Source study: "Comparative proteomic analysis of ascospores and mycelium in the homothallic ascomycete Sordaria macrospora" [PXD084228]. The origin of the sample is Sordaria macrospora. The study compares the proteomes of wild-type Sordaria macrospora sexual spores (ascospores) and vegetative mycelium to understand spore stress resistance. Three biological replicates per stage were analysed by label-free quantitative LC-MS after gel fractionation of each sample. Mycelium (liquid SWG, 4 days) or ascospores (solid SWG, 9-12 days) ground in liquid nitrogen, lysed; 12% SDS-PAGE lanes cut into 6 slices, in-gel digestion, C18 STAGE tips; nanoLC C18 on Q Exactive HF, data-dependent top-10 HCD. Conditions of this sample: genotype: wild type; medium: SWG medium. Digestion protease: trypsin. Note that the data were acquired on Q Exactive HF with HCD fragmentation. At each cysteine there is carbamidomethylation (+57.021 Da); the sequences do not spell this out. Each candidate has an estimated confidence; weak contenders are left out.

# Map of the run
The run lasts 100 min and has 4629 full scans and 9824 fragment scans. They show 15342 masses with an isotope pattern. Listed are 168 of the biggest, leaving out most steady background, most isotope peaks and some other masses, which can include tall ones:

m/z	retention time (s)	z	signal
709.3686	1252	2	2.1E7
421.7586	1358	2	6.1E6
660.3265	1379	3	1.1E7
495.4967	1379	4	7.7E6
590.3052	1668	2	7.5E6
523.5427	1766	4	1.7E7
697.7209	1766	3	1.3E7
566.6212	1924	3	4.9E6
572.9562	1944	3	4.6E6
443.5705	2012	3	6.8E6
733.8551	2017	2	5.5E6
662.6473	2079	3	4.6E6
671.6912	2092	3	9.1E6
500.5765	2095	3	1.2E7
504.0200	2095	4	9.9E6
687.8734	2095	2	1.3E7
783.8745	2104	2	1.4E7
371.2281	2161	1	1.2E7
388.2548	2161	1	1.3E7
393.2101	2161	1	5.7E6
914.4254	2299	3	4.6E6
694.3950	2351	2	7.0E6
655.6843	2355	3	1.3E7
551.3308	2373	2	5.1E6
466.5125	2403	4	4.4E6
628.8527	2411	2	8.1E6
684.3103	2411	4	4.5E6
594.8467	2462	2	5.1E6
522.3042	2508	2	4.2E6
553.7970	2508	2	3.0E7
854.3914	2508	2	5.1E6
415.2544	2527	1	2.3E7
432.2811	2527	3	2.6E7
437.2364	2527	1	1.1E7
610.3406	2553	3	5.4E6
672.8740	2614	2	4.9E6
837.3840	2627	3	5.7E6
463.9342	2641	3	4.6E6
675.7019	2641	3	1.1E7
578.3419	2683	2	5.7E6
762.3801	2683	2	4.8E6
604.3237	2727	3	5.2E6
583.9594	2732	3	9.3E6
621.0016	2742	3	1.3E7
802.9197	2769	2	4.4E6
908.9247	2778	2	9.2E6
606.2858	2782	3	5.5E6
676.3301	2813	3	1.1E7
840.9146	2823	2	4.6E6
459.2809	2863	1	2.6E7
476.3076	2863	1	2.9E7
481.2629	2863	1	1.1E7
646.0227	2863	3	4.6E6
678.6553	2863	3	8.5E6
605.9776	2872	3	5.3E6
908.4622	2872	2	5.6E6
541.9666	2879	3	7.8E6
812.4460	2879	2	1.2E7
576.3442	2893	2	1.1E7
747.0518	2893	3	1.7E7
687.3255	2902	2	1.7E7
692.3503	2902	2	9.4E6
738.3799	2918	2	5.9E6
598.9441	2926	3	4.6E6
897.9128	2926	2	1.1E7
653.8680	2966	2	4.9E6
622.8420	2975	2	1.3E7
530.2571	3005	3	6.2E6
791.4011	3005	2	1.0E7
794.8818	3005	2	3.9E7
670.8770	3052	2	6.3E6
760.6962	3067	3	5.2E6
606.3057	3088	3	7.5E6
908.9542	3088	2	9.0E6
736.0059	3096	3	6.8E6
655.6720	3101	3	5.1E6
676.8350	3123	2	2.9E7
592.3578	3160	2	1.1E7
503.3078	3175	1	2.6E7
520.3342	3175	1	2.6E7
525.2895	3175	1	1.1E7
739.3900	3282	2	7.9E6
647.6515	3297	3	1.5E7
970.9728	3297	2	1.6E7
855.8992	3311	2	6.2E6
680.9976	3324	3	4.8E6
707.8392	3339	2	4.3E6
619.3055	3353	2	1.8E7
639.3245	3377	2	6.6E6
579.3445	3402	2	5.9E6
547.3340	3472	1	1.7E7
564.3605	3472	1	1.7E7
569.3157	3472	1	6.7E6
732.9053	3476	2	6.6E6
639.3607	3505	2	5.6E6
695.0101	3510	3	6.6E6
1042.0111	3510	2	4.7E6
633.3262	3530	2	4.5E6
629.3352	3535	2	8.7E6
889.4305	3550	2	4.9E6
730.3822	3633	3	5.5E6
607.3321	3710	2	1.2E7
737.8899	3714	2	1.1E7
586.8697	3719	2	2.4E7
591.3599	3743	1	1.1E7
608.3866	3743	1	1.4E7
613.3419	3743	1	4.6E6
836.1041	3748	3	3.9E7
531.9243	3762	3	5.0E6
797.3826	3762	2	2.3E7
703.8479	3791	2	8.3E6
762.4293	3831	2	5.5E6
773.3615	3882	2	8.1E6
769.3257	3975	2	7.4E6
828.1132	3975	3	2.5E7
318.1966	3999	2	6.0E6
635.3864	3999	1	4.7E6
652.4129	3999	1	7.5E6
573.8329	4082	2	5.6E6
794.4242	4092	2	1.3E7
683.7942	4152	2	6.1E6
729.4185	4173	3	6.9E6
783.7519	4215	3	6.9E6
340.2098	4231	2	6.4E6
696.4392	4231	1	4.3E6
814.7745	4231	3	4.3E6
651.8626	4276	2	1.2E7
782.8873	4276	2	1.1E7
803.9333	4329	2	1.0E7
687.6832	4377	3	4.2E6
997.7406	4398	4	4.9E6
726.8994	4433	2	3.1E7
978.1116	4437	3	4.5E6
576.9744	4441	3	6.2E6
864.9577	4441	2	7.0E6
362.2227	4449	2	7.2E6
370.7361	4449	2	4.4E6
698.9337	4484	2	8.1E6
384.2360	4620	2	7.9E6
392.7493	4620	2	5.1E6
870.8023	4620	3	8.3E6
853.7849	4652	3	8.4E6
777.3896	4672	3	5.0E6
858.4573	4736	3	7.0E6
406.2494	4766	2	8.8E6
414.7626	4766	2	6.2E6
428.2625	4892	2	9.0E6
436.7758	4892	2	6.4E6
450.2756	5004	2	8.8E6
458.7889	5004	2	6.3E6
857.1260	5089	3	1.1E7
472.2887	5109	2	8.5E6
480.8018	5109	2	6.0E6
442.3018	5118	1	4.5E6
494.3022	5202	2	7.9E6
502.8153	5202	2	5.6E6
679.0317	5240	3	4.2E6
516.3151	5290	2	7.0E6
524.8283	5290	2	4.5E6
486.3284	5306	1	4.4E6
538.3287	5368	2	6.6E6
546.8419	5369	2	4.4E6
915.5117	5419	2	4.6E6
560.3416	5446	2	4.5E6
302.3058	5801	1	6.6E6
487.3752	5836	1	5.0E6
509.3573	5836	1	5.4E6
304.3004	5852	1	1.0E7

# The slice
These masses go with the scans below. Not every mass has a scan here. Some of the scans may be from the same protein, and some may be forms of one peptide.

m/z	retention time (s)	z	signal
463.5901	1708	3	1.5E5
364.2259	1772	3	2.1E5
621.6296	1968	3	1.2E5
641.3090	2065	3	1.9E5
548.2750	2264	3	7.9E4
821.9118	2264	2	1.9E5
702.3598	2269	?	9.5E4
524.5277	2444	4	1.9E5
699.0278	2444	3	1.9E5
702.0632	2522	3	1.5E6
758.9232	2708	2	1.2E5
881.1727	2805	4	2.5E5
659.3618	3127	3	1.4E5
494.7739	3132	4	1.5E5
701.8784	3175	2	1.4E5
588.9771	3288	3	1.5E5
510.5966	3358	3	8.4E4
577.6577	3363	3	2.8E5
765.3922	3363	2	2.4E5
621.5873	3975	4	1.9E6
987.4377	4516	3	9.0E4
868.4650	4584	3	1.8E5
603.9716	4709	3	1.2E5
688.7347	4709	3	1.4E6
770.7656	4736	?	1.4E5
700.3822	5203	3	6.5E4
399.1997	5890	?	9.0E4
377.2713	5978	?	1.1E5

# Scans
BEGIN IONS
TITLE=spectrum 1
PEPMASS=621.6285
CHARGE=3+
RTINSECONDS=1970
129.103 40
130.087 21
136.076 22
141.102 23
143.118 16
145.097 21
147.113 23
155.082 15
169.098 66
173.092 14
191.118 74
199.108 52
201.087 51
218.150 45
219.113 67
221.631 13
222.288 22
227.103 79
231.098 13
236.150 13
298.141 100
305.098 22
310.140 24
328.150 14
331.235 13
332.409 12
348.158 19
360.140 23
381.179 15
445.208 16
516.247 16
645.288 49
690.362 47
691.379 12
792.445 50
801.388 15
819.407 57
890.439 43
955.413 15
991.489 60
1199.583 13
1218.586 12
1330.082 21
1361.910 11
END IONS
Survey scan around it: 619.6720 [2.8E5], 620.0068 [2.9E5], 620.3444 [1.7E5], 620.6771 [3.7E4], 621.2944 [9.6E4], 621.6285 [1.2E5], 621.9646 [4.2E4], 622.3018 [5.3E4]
Top candidate: FAEPAEPETAETEEIAK at M+1
Certainty: 99%
Source protein: DUF676 domain-containing protein (SMACR_07853, A0A8S8ZFI6)
Peak assignments:
| m/z | ion |
|---|---|
| 147.11 | y_1 |
| 218.15 | y_2 |
| 331.24 | y_3 |
| 690.36 | y_6 |
| 819.41 | y_7 |
| 890.44 | y_8 |
| 991.49 | y_9 |
| 219.11 | b_2 |
| 348.16 | b_3 |
| 445.21 | b_4 |
| 516.25 | b_5 |
| 645.29 | b_6 |
| 129.10 | y_1-18 |
| 130.09 | y_1-17 |
| 801.39 | y_7-18 |
| 1199.58 | y_11-18 |
| 191.12 | a_2 |
| 141.10 | internal PA-28 |
| 145.10 | internal TA-28 |
| 155.08 | internal TA-18 |
| 169.10 | internal PA |
| 173.09 | internal TA |
| 199.11 | internal EP-28 |
| 201.09 | internal AE |
| 227.10 | internal EP |
| 231.10 | internal ET |
| 298.14 | internal AEP |
| 310.14 | internal PET-18 |
| 328.15 | internal PET |
| 360.14 | internal ETE |

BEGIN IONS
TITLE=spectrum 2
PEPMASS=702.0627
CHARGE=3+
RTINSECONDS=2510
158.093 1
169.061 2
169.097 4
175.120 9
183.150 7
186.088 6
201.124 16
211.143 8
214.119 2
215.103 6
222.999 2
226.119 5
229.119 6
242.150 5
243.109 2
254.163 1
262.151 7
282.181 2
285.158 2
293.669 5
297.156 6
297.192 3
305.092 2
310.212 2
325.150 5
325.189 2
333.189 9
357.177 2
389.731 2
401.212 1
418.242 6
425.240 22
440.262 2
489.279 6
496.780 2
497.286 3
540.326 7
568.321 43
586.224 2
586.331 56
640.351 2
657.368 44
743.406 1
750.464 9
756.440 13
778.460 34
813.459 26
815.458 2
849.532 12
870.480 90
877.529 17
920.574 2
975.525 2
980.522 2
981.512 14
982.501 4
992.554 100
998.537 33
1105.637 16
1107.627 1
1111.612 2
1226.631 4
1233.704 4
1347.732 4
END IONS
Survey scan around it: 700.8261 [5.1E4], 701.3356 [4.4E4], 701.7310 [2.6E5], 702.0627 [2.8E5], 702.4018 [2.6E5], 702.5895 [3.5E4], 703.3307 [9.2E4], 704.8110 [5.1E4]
Top candidate: RPSVGAPLVDIQGGVAPAGVSR at M+1
Certainty: 90%
Source protein: Alpha-1,4 glucan phosphorylase (SMACR_09126, A0A8S8ZGG3)
Peak assignments:
| m/z | ion |
|---|---|
| 175.12 | y_1 |
| 262.15 | y_2 |
| 418.24 | y_4 |
| 489.28 | y_5 |
| 586.33 | y_6 |
| 293.67 | y_6^2+ |
| 657.37 | y_7 |
| 756.44 | y_8 |
| 813.46 | y_9 |
| 870.48 | y_10 |
| 998.54 | y_11 |
| 1111.61 | y_12 |
| 254.16 | b_2 |
| 440.26 | b_4 |
| 497.29 | b_5 |
| 568.32 | b_6 |
| 333.19 | b_7^2+ |
| 778.46 | b_8 |
| 389.73 | b_8^2+ |
| 877.53 | b_9 |
| 992.55 | b_10 |
| 496.78 | b_10^2+ |
| 1105.64 | b_11 |
| 1233.70 | b_12 |
| 1347.73 | b_14 |
| 158.09 | y_1-17 |
| 401.21 | y_4-17 |
| 285.16 | y_6-17^2+ |
| 640.35 | y_7-17 |
| 980.52 | y_11-18 |
| 981.51 | y_11-17 |
| 975.53 | b_10-17 |
| 540.33 | a_6 |
| 750.46 | a_8 |
| 849.53 | a_9 |
| 169.10 | internal AP |
| 183.15 | internal PL-28 |
| 186.09 | internal QG |
| 201.12 | internal DI-28 |
| 211.14 | internal PL |
| 214.12 | internal GGV |
| 215.10 | internal VD |
| 226.12 | internal GAP |
| 229.12 | internal DI |
| 242.15 | internal IQ |
| 243.11 | internal QGG |
| 282.18 | internal APL |
| 297.16 | internal APAG |
| 310.21 | internal PLV |
| 325.19 | internal VGAP |
| 357.18 | internal DIQ |
| 425.24 | internal PLVD |

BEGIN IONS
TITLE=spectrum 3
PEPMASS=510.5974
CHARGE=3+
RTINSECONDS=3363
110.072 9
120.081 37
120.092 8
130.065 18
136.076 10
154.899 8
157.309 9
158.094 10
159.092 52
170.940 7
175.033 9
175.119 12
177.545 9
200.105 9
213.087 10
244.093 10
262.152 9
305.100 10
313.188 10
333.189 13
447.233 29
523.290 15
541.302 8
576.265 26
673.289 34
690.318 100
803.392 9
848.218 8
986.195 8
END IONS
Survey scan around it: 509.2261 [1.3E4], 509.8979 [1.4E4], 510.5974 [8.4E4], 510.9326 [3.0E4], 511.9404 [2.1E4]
Top candidate: QAIIDWINENASR
Certainty: 99%
Source protein: Glycosyl transferase family 1 domain-containing protein (SMACR_05699, A0A8S8ZNX9)
Peak assignments:
| m/z | ion |
|---|---|
| 175.12 | y_1 |
| 262.15 | y_2 |
| 333.19 | y_3 |
| 447.23 | y_4 |
| 690.32 | y_6 |
| 803.39 | y_7 |
| 200.11 | b_2 |
| 313.19 | b_3 |
| 541.30 | b_5 |
| 158.09 | y_1-17 |
| 673.29 | y_6-17 |
| 523.29 | b_5-18 |
| 244.09 | internal NE |
| 159.09 | imm. W |

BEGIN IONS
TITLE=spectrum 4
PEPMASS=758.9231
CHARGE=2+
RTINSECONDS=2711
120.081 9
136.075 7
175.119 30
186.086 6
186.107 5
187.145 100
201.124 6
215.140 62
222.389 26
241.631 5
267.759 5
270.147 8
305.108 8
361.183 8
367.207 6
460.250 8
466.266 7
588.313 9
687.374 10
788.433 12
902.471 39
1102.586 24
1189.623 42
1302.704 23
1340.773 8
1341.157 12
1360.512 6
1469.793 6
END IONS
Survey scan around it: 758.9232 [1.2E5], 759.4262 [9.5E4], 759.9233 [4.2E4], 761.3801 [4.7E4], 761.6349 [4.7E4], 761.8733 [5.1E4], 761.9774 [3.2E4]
Top candidate: TLLSSINTVQVADR
Certainty: 99%
Source protein: Uncharacterized protein (SMACR_00634, A0A8S8ZTG5)
Peak assignments:
| m/z | ion |
|---|---|
| 175.12 | y_1 |
| 361.18 | y_3 |
| 460.25 | y_4 |
| 588.31 | y_5 |
| 687.37 | y_6 |
| 788.43 | y_7 |
| 902.47 | y_8 |
| 1102.59 | y_10 |
| 1189.62 | y_11 |
| 1302.70 | y_12 |
| 215.14 | b_2 |
| 187.15 | a_2 |
| 201.12 | internal LS |

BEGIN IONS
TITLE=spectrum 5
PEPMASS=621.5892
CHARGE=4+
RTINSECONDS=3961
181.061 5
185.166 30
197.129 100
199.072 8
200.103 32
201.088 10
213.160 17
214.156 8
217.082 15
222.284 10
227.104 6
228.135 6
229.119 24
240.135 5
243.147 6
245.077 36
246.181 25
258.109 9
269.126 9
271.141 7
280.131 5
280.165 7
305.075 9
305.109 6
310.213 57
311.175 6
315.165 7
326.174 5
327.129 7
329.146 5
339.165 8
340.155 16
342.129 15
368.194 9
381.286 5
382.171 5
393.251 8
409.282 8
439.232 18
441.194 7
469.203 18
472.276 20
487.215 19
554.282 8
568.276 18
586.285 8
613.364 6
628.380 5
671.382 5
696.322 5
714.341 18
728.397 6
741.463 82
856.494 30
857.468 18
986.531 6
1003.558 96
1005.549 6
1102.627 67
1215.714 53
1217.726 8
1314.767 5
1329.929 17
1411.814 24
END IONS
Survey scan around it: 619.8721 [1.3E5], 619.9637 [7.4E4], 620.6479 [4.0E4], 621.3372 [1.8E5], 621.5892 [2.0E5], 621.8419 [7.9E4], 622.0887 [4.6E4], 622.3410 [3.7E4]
Top candidate: none found

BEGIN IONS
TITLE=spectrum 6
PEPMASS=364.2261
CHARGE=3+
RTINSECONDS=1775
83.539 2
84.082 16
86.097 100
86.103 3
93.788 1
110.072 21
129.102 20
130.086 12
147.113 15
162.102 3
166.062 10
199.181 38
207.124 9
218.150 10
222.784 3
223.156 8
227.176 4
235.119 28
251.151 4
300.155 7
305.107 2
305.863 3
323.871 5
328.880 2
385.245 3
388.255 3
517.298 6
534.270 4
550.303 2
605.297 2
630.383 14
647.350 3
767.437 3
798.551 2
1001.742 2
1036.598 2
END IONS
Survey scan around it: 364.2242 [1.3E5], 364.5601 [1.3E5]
Top candidate: LLPHIEGLAK
Certainty: 99%
Source protein: Importin N-terminal domain-containing protein (SMACR_02551, A0A8S8ZGY0)
Peak assignments:
| m/z | ion |
|---|---|
| 147.11 | y_1 |
| 218.15 | y_2 |
| 388.26 | y_4 |
| 517.30 | y_5 |
| 630.38 | y_6 |
| 767.44 | y_7 |
| 227.18 | b_2 |
| 129.10 | y_1-18 |
| 130.09 | y_1-17 |
| 199.18 | a_2 |
| 207.12 | internal PH-28 |
| 223.16 | internal HI-28 |
| 235.12 | internal PH |
| 251.15 | internal HI |
| 300.16 | internal IEG |
| 534.27 | internal PHIEG |
| 647.35 | internal PHIEGL |
| 84.08 | imm. K-17 |
| 86.10 | imm. L/I |
| 110.07 | imm. H |

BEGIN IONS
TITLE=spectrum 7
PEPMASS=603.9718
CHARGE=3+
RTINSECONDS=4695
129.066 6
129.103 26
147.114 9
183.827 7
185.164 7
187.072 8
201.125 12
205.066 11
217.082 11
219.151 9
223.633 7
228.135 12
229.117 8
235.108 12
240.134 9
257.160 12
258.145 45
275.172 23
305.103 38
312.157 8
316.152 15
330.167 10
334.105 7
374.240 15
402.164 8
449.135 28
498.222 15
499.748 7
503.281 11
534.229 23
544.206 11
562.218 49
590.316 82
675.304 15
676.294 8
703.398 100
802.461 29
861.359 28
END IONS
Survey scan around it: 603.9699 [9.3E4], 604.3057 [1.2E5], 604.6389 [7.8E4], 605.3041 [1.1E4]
Top candidate: M(+15.99)GEDLIADFVISEVQK
Certainty: 99%
Source protein: Glycosyl transferase family 1 domain-containing protein (SMACR_05699, A0A8S8ZNX9)
Peak assignments:
| m/z | ion |
|---|---|
| 147.11 | y_1 |
| 275.17 | y_2 |
| 374.24 | y_3 |
| 503.28 | y_4 |
| 590.32 | y_5 |
| 703.40 | y_6 |
| 802.46 | y_7 |
| 205.07 | b_2 |
| 334.11 | b_3 |
| 449.14 | b_4 |
| 562.22 | b_5 |
| 675.30 | b_6 |
| 861.36 | b_8 |
| 129.10 | y_1-18 |
| 257.16 | y_2-18 |
| 258.15 | y_2-17 |
| 498.22 | b_5-64 |
| 544.21 | b_5-18 |
| 187.07 | internal GE |
| 201.13 | internal IS |
| 217.08 | internal SE |
| 228.14 | internal VQ |
| 229.12 | internal DL |
| 312.16 | internal ISE-18 |
| 316.15 | internal SEV |
| 330.17 | internal ISE |

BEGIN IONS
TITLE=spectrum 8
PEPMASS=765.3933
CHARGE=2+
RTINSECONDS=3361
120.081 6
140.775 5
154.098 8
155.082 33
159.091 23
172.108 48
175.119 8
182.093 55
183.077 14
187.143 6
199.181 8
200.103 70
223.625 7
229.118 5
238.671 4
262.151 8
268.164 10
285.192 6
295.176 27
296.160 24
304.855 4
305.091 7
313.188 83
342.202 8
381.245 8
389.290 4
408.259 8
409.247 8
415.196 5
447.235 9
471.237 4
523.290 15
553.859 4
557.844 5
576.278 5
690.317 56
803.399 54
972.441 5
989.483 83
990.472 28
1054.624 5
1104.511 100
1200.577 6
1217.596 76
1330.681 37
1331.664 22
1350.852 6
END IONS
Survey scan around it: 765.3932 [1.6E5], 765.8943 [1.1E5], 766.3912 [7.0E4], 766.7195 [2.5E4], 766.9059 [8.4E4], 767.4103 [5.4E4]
The same neutral mass as scan 3, in a different charge state and at about the same time. Shared peaks include that scan's b_2, b_3, y_1, y_2, y_4, y_6 and y_7.
Top candidate: QAIIDWINENASR
Certainty: 99%
Source protein: Glycosyl transferase family 1 domain-containing protein (SMACR_05699, A0A8S8ZNX9)
Peak assignments:
| m/z | ion |
|---|---|
| 175.12 | y_1 |
| 262.15 | y_2 |
| 447.24 | y_4 |
| 576.28 | y_5 |
| 690.32 | y_6 |
| 803.40 | y_7 |
| 989.48 | y_8 |
| 1104.51 | y_9 |
| 1217.60 | y_10 |
| 1330.68 | y_11 |
| 200.10 | b_2 |
| 313.19 | b_3 |
| 1200.58 | y_10-17 |
| 182.09 | b_2-18 |
| 183.08 | b_2-17 |
| 295.18 | b_3-18 |
| 296.16 | b_3-17 |
| 408.26 | b_4-18 |
| 409.25 | b_4-17 |
| 523.29 | b_5-18 |
| 172.11 | a_2 |
| 285.19 | a_3 |
| 229.12 | internal ID |
| 342.20 | internal IID |
| 415.20 | internal IDW |
| 159.09 | imm. W |

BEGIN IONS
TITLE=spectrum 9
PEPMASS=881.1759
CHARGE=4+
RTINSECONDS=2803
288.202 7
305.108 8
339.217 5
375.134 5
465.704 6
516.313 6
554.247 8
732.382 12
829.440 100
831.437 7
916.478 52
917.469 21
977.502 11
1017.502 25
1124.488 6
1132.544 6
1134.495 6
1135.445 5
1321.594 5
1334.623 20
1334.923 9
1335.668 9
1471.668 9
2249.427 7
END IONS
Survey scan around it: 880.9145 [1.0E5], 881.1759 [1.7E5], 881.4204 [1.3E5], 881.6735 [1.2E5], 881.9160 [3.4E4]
Top candidate: DPLYDHNTPAPIHPGSDTLAYNNTSPSEEVLR at M+1
Certainty: 65%
Other candidates: DPLYDHNTPAPIHPGSDTLAYNN(+0.98)TSPSEEVLR [20%]
Source protein: Glycosyl transferase family 1 domain-containing protein (SMACR_05699, A0A8S8ZNX9)
Peak assignments (top candidate):
| m/z | ion |
|---|---|
| 288.20 | y_2 |
| 516.31 | y_4 |
| 732.38 | y_6 |
| 829.44 | y_7 |
| 916.48 | y_8 |
| 1017.50 | y_9 |
| 1124.49 | b_10 |
| 1334.62 | b_12 |
| 1471.67 | b_13 |
| 554.25 | b_10-17^2+ |

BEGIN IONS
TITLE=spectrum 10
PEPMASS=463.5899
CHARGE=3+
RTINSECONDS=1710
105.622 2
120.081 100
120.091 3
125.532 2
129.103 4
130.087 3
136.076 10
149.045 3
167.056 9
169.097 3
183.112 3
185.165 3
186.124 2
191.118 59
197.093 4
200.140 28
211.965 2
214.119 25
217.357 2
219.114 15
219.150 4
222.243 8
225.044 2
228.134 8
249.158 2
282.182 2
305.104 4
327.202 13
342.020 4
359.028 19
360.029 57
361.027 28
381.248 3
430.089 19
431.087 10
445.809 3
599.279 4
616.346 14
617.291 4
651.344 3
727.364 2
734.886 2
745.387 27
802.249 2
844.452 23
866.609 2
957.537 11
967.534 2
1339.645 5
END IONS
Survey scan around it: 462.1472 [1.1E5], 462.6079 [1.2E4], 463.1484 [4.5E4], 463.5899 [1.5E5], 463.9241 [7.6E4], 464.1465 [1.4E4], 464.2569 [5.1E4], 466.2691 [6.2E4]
Top candidate: AFVNLVETRPDK
Certainty: 90%
Source protein: Importin N-terminal domain-containing protein (SMACR_02551, A0A8S8ZGY0)
Peak assignments:
| m/z | ion |
|---|---|
| 616.35 | y_5 |
| 745.39 | y_6 |
| 844.45 | y_7 |
| 957.54 | y_8 |
| 219.11 | b_2 |
| 129.10 | y_1-18 |
| 130.09 | y_1-17 |
| 727.36 | y_6-18 |
| 191.12 | a_2 |
| 186.12 | internal VN-28 |
| 200.14 | internal NL-28 |
| 214.12 | internal VN |
| 228.13 | internal NL |
| 327.20 | internal VNL |
| 120.08 | imm. F |

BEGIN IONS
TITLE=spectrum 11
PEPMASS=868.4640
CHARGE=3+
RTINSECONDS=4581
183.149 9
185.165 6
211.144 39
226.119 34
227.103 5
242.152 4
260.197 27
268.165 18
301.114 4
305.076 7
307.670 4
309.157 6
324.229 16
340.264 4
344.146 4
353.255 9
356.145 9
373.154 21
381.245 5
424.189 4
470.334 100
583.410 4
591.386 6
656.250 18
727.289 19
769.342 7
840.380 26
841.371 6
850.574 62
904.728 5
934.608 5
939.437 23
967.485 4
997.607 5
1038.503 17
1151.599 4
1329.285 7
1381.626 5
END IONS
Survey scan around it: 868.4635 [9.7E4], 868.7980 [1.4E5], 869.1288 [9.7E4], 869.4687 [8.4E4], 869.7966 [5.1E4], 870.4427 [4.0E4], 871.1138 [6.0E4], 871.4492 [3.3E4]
Top candidate: APEEGGADIVVIDDPQM(+15.99)PGLIPLIK
Certainty: 90%
Source protein: Glycosyl transferase family 1 domain-containing protein (SMACR_05699, A0A8S8ZNX9)
Peak assignments:
| m/z | ion |
|---|---|
| 260.20 | y_2 |
| 470.33 | y_4 |
| 583.41 | y_5 |
| 850.57 | y_8 |
| 997.61 | y_9 |
| 727.29 | b_8 |
| 840.38 | b_9 |
| 939.44 | b_10 |
| 1038.50 | b_11 |
| 1151.60 | b_12 |
| 1381.63 | b_14 |
| 183.15 | internal IP-28 |
| 211.14 | internal IP |
| 226.12 | internal PQ |
| 227.10 | internal PE |
| 268.17 | internal PGL |
| 301.11 | internal GGAD |
| 324.23 | internal LIP |
| 344.15 | internal IDD |
| 356.15 | internal PEE |
| 373.15 | internal PQM(+15.99) |
| 591.39 | internal PGLIPL |

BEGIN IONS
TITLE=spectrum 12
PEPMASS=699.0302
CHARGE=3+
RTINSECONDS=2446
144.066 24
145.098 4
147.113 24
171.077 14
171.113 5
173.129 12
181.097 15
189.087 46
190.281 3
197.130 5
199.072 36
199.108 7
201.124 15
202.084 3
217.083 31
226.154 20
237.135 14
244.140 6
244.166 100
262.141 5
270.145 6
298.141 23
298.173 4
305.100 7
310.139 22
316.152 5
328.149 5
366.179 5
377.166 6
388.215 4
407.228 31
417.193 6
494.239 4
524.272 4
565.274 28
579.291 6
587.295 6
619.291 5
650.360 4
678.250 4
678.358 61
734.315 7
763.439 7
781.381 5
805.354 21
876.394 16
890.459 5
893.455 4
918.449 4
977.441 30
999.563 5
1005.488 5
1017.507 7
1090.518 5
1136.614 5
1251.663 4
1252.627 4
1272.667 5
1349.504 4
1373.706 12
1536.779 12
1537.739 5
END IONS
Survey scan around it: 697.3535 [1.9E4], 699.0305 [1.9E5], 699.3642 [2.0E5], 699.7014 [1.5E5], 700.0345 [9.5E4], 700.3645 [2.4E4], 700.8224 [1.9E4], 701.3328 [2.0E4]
Top candidate: DTVTSNLLDHHVASVVYPK
Certainty: 90%
Source protein: DUF676 domain-containing protein (SMACR_07853, A0A8S8ZFI6)
Peak assignments:
| m/z | ion |
|---|---|
| 147.11 | y_1 |
| 244.17 | y_2 |
| 407.23 | y_3 |
| 763.44 | y_7 |
| 999.56 | y_9 |
| 1136.61 | y_10 |
| 1251.66 | y_11 |
| 890.46 | y_16^2+ |
| 217.08 | b_2 |
| 316.15 | b_3 |
| 417.19 | b_4 |
| 226.15 | y_2-18 |
| 199.07 | b_2-18 |
| 298.14 | b_3-18 |
| 189.09 | a_2 |
| 171.11 | internal VA |
| 173.13 | internal TV-28 |
| 201.12 | internal TV |
| 202.08 | internal SN |
| 237.14 | internal HV |
| 366.18 | internal LDH |

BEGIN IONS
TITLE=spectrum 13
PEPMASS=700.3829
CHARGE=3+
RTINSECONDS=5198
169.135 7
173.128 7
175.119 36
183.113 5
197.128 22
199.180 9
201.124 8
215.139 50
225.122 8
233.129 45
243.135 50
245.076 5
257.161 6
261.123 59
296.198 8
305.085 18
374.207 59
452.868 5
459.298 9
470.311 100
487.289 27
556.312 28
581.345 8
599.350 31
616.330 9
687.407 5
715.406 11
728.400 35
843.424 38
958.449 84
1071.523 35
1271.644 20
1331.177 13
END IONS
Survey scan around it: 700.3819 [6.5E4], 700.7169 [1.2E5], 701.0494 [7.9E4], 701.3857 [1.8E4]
Top candidate: ELVPYLISLLDDEEPVVR
Certainty: 99%
Source protein: Importin N-terminal domain-containing protein (SMACR_02551, A0A8S8ZGY0)
Peak assignments:
| m/z | ion |
|---|---|
| 175.12 | y_1 |
| 470.31 | y_4 |
| 599.35 | y_5 |
| 728.40 | y_6 |
| 843.42 | y_7 |
| 958.45 | y_8 |
| 1071.52 | y_9 |
| 1271.64 | y_11 |
| 243.14 | b_2 |
| 715.41 | b_6 |
| 257.16 | y_2-17 |
| 581.35 | y_5-18 |
| 225.12 | b_2-18 |
| 215.14 | a_2 |
| 687.41 | a_6 |
| 169.14 | internal VP-28 |
| 173.13 | internal IS-28 |
| 183.11 | internal IS-18 |
| 197.13 | internal VP |
| 201.12 | internal IS |
| 233.13 | internal PY-28 |
| 245.08 | internal DE |
| 261.12 | internal PY |
| 296.20 | internal PVV |
| 374.21 | internal PYL |
| 487.29 | internal PYLI |

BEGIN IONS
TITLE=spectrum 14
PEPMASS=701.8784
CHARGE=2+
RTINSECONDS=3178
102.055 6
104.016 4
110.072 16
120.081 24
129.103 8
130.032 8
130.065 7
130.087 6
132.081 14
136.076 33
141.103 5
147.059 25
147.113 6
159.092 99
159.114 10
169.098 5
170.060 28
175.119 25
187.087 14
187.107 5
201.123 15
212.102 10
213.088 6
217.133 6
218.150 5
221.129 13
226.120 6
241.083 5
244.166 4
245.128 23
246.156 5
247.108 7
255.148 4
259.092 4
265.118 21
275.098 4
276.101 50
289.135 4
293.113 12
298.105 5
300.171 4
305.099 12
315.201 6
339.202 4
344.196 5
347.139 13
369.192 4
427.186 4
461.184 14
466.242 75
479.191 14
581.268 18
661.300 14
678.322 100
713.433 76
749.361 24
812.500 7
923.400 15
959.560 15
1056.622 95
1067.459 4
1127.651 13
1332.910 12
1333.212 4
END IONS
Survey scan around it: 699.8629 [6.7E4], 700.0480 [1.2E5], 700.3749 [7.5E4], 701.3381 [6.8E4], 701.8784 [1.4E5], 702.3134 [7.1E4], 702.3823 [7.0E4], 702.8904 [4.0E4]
Top candidate: AGM(+15.99)APFVPQLLSR
Certainty: 99%
Source protein: Importin N-terminal domain-containing protein (SMACR_02551, A0A8S8ZGY0)
Peak assignments:
| m/z | ion |
|---|---|
| 175.12 | y_1 |
| 713.43 | y_6 |
| 812.50 | y_7 |
| 959.56 | y_8 |
| 1056.62 | y_9 |
| 1127.65 | y_10 |
| 276.10 | b_3 |
| 347.14 | b_4 |
| 245.13 | y_2-17 |
| 212.10 | b_3-64 |
| 339.20 | internal PQL |
| 344.20 | internal PFV |
| 120.08 | imm. F |

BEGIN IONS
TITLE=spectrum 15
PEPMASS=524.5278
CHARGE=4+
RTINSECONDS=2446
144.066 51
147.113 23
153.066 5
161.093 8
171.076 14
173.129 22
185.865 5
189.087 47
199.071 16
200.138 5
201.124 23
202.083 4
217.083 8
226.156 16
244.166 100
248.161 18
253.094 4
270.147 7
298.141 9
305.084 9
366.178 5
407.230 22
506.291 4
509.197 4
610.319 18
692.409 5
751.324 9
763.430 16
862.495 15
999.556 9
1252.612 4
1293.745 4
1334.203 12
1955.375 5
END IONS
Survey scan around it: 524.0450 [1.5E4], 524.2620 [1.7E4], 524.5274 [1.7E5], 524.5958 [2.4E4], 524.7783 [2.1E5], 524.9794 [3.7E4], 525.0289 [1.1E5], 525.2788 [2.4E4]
Same neutral mass as scan 12, at another charge and at about the same time. Recurring here: scan 12's b_2, y_1, y_2, y_3, y_7 and y_9.
Top candidate: DTVTSNLLDHHVASVVYPK
Certainty: 99%
Source protein: DUF676 domain-containing protein (SMACR_07853, A0A8S8ZFI6)
Peak assignments:
| m/z | ion |
|---|---|
| 147.11 | y_1 |
| 244.17 | y_2 |
| 407.23 | y_3 |
| 506.29 | y_4 |
| 692.41 | y_6 |
| 763.43 | y_7 |
| 862.50 | y_8 |
| 999.56 | y_9 |
| 217.08 | b_2 |
| 226.16 | y_2-18 |
| 199.07 | b_2-18 |
| 298.14 | b_3-18 |
| 189.09 | a_2 |
| 173.13 | internal TV-28 |
| 201.12 | internal TV |
| 202.08 | internal SN |
| 253.09 | internal DH |
| 366.18 | internal LDH |

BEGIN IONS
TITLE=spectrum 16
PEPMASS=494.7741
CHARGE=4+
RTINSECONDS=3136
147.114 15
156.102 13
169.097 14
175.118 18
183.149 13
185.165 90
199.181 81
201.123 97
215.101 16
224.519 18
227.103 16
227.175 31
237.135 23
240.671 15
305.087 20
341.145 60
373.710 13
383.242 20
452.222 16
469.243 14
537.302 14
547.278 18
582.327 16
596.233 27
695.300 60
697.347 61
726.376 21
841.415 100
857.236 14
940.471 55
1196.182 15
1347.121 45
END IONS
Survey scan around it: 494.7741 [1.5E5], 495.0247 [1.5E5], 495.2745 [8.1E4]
Top candidate: DIKPENILLVDDDLHVK
Certainty: 90%
Source protein: Uncharacterized protein (SMACR_00634, A0A8S8ZTG5)
Peak assignments:
| m/z | ion |
|---|---|
| 147.11 | y_1 |
| 383.24 | y_3 |
| 726.38 | y_6 |
| 841.42 | y_7 |
| 940.47 | y_8 |
| 697.35 | b_6 |
| 201.12 | a_2 |
| 341.15 | internal PEN |
| 469.24 | internal KPEN |

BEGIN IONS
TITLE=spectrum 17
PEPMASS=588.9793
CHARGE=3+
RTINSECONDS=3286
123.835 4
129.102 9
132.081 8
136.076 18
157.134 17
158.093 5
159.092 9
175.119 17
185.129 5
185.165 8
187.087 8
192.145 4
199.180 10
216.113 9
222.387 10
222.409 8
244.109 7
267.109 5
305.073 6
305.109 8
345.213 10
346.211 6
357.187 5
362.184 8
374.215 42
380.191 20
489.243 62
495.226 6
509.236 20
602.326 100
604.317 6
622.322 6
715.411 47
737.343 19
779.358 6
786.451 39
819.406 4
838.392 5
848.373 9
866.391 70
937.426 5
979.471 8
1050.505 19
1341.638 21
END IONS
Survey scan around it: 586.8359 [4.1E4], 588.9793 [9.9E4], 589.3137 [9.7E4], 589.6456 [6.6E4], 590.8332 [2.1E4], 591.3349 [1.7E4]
Top candidate: ELHELDEIAILDQAR
Certainty: 99%
Source protein: Uncharacterized protein (SMACR_00634, A0A8S8ZTG5)
Peak assignments:
| m/z | ion |
|---|---|
| 175.12 | y_1 |
| 374.22 | y_3 |
| 489.24 | y_4 |
| 602.33 | y_5 |
| 715.41 | y_6 |
| 786.45 | y_7 |
| 380.19 | b_3 |
| 509.24 | b_4 |
| 622.32 | b_5 |
| 737.34 | b_6 |
| 866.39 | b_7 |
| 979.47 | b_8 |
| 1050.51 | b_9 |
| 158.09 | y_1-17 |
| 357.19 | y_3-17 |
| 362.18 | b_3-18 |
| 604.32 | b_5-18 |
| 848.37 | b_7-18 |
| 838.39 | a_7 |
| 157.13 | internal IA-28 |
| 185.13 | internal IA |
| 267.11 | internal HE |

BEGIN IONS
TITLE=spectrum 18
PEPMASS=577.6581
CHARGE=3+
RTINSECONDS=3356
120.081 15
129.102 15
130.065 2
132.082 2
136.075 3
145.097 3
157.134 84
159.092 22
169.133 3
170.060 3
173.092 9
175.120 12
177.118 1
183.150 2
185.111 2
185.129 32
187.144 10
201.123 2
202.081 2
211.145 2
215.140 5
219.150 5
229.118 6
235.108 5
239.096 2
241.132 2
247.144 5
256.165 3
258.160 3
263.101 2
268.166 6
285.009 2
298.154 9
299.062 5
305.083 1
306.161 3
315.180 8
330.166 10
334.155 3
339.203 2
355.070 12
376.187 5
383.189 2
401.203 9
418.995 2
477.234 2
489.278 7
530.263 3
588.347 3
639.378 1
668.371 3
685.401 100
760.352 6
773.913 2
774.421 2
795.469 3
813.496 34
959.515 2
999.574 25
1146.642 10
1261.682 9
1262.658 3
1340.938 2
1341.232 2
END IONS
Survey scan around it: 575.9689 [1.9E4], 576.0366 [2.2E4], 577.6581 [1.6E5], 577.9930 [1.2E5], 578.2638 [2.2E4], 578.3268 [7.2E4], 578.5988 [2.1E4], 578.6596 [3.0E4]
Top candidate: ALATIDFWKPVSNIR
Certainty: 99%
Source protein: Transketolase (SMACR_04018, A0A8S8ZPE7)
Peak assignments:
| m/z | ion |
|---|---|
| 175.12 | y_1 |
| 489.28 | y_4 |
| 588.35 | y_5 |
| 685.40 | y_6 |
| 813.50 | y_7 |
| 999.57 | y_8 |
| 1146.64 | y_9 |
| 1261.68 | y_10 |
| 185.13 | b_2 |
| 256.17 | b_3 |
| 668.37 | y_6-17 |
| 339.20 | b_4-18 |
| 157.13 | a_2 |
| 145.10 | internal AT-28 |
| 173.09 | internal AT |
| 187.14 | internal TI-28 |
| 201.12 | internal ID-28 |
| 202.08 | internal SN |
| 215.14 | internal TI |
| 229.12 | internal ID |
| 235.11 | internal DF-28 |
| 263.10 | internal DF |
| 306.16 | internal FW-28 |
| 315.18 | internal WK |
| 330.17 | internal TID |
| 334.16 | internal FW |
| 376.19 | internal IDF |
| 401.20 | internal ATID |
| 477.23 | internal TIDF |
| 120.08 | imm. F |
| 159.09 | imm. W |

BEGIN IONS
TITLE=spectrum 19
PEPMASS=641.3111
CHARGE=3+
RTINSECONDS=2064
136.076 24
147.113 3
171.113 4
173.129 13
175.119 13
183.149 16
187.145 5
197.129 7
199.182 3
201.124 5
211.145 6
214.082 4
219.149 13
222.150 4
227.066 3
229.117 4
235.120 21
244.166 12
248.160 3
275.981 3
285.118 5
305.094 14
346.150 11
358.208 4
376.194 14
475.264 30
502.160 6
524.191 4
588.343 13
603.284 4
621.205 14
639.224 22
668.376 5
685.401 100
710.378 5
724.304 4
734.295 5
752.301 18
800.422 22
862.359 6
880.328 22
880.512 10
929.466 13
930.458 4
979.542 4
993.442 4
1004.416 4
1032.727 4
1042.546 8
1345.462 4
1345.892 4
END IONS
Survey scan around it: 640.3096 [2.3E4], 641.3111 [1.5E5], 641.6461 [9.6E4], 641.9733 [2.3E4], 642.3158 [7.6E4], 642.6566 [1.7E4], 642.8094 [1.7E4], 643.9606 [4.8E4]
Top candidate: HPECDIQIEDPIVSNR
Certainty: 99%
Source protein: Uncharacterized protein (SMACR_00634, A0A8S8ZTG5)
Peak assignments:
| m/z | ion |
|---|---|
| 175.12 | y_1 |
| 376.19 | y_3 |
| 475.26 | y_4 |
| 588.34 | y_5 |
| 685.40 | y_6 |
| 800.42 | y_7 |
| 929.47 | y_8 |
| 1042.55 | y_9 |
| 235.12 | b_2 |
| 524.19 | b_4 |
| 639.22 | b_5 |
| 752.30 | b_6 |
| 993.44 | b_8 |
| 668.38 | y_6-17 |
| 346.15 | b_3-18 |
| 621.21 | b_5-18 |
| 734.30 | b_6-18 |
| 862.36 | b_7-18 |
| 724.30 | a_6 |
| 183.15 | internal PI-28 |
| 201.12 | internal DI-28 |
| 211.15 | internal PI |
| 229.12 | internal DI |
| 502.16 | internal PECD |

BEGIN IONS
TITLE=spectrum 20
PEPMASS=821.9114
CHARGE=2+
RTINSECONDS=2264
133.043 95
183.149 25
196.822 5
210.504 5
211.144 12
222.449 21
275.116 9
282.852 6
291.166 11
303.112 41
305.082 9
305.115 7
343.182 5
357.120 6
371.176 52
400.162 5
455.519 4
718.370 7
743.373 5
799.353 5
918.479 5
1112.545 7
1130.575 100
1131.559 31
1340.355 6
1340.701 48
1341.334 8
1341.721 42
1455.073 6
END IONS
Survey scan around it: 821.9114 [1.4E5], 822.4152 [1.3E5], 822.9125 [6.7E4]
Top candidate: AACPLPDTVEQAVGSK
Certainty: 90%
Source protein: Uncharacterized protein (SMACR_00634, A0A8S8ZTG5)
Peak assignments:
| m/z | ion |
|---|---|
| 291.17 | y_3 |
| 718.37 | y_7 |
| 918.48 | y_9 |
| 1130.58 | y_11 |
| 1340.70 | y_13 |
| 303.11 | b_3 |
| 400.16 | b_4 |
| 1112.55 | y_11-18 |
| 275.12 | a_3 |
| 371.18 | internal CPL |
| 133.04 | imm. C(cam) |

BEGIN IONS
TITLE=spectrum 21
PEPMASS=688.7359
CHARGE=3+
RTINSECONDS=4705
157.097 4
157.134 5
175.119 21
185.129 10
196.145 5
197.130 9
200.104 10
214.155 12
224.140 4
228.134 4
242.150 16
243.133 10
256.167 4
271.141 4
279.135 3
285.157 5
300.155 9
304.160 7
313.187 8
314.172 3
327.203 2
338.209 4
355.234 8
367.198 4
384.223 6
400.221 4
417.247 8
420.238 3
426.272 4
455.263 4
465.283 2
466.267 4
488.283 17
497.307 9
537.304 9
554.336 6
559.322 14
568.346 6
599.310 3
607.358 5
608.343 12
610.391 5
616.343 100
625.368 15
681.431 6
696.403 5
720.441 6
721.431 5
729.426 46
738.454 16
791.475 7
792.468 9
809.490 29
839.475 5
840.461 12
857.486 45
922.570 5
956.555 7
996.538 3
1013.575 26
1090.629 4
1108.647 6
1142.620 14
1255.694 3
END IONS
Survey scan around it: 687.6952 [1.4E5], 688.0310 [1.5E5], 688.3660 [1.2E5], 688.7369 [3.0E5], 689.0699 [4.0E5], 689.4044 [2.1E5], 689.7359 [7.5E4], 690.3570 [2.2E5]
Top candidate: QALIERTQTTLRHVIGAR at M+1
Certainty: 70%
Source protein: Band 7 domain-containing protein (SMACR_08263, A0A8S8ZQP6), if the peptide is right
Peak assignments:
| m/z | ion |
|---|---|
| 175.12 | y_1 |
| 200.10 | b_2 |
| 313.19 | b_3 |
| 426.27 | b_4 |
| 1142.62 | b_10 |
| 1255.69 | b_11 |
| 537.30 | b_5-18 |

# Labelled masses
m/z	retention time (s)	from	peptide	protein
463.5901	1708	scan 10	AFVNLVETRPDK	Importin N-terminal domain-containing protein (A0A8S8ZGY0)
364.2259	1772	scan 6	LLPHIEGLAK	Importin N-terminal domain-containing protein (A0A8S8ZGY0)
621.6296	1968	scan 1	FAEPAEPETAETEEIAK at M+1	DUF676 domain-containing protein (A0A8S8ZFI6)
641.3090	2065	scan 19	HPECDIQIEDPIVSNR	Uncharacterized protein (A0A8S8ZTG5)
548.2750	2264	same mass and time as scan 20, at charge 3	AACPLPDTVEQAVGSK	Uncharacterized protein (A0A8S8ZTG5)
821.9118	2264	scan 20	AACPLPDTVEQAVGSK	Uncharacterized protein (A0A8S8ZTG5)
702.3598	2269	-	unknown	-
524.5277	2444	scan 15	DTVTSNLLDHHVASVVYPK	DUF676 domain-containing protein (A0A8S8ZFI6)
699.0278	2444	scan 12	DTVTSNLLDHHVASVVYPK	DUF676 domain-containing protein (A0A8S8ZFI6)
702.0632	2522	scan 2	RPSVGAPLVDIQGGVAPAGVSR at M+1	Alpha-1,4 glucan phosphorylase (A0A8S8ZGG3)
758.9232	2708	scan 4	TLLSSINTVQVADR	Uncharacterized protein (A0A8S8ZTG5)
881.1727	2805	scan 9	DPLYDHNTPAPIHPGSDTLAYNNTSPSEEVLR at M+1 (uncertain)	Glycosyl transferase family 1 domain-containing protein (A0A8S8ZNX9)
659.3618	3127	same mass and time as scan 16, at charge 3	DIKPENILLVDDDLHVK	Uncharacterized protein (A0A8S8ZTG5)
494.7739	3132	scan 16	DIKPENILLVDDDLHVK	Uncharacterized protein (A0A8S8ZTG5)
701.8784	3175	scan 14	AGM(+15.99)APFVPQLLSR	Importin N-terminal domain-containing protein (A0A8S8ZGY0)
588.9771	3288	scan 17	ELHELDEIAILDQAR	Uncharacterized protein (A0A8S8ZTG5)
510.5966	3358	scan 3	QAIIDWINENASR	Glycosyl transferase family 1 domain-containing protein (A0A8S8ZNX9)
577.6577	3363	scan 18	ALATIDFWKPVSNIR	Transketolase (A0A8S8ZPE7)
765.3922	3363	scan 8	QAIIDWINENASR	Glycosyl transferase family 1 domain-containing protein (A0A8S8ZNX9)
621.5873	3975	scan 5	unknown	-
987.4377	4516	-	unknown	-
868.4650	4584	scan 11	APEEGGADIVVIDDPQM(+15.99)PGLIPLIK	Glycosyl transferase family 1 domain-containing protein (A0A8S8ZNX9)
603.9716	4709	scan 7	M(+15.99)GEDLIADFVISEVQK	Glycosyl transferase family 1 domain-containing protein (A0A8S8ZNX9)
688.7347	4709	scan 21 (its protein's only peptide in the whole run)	QALIERTQTTLRHVIGAR at M+1 (uncertain)	Band 7 domain-containing protein (A0A8S8ZQP6), if the peptide is right (rests on one peptide)
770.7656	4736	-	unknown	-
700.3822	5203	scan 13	ELVPYLISLLDDEEPVVR	Importin N-terminal domain-containing protein (A0A8S8ZGY0)
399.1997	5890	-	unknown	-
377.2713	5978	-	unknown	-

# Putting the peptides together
- Scans 1, 12 and 15: 2 peptides of DUF676 domain-containing protein (SMACR_07853, A0A8S8ZFI6). These scans cover residues 30-48 and 406-422 of its 629 residues.
- Scans 3, 7, 8, 9 and 11: 4 peptides of Glycosyl transferase family 1 domain-containing protein (SMACR_05699, A0A8S8ZNX9). These scans cover residues 89-120, 262-277, 475-487 and 498-522 of its 894 residues.
- Scans 4, 16, 17, 19 and 20: 5 peptides of Uncharacterized protein (SMACR_00634, A0A8S8ZTG5). These scans cover residues 155-170, 204-219, 258-272, 414-430 and 588-601 of its 701 residues.
- Scans 6, 10, 13 and 14: 4 peptides of Importin N-terminal domain-containing protein (SMACR_02551, A0A8S8ZGY0). These scans cover residues 251-272, 473-490 and 791-803 of its 944 residues.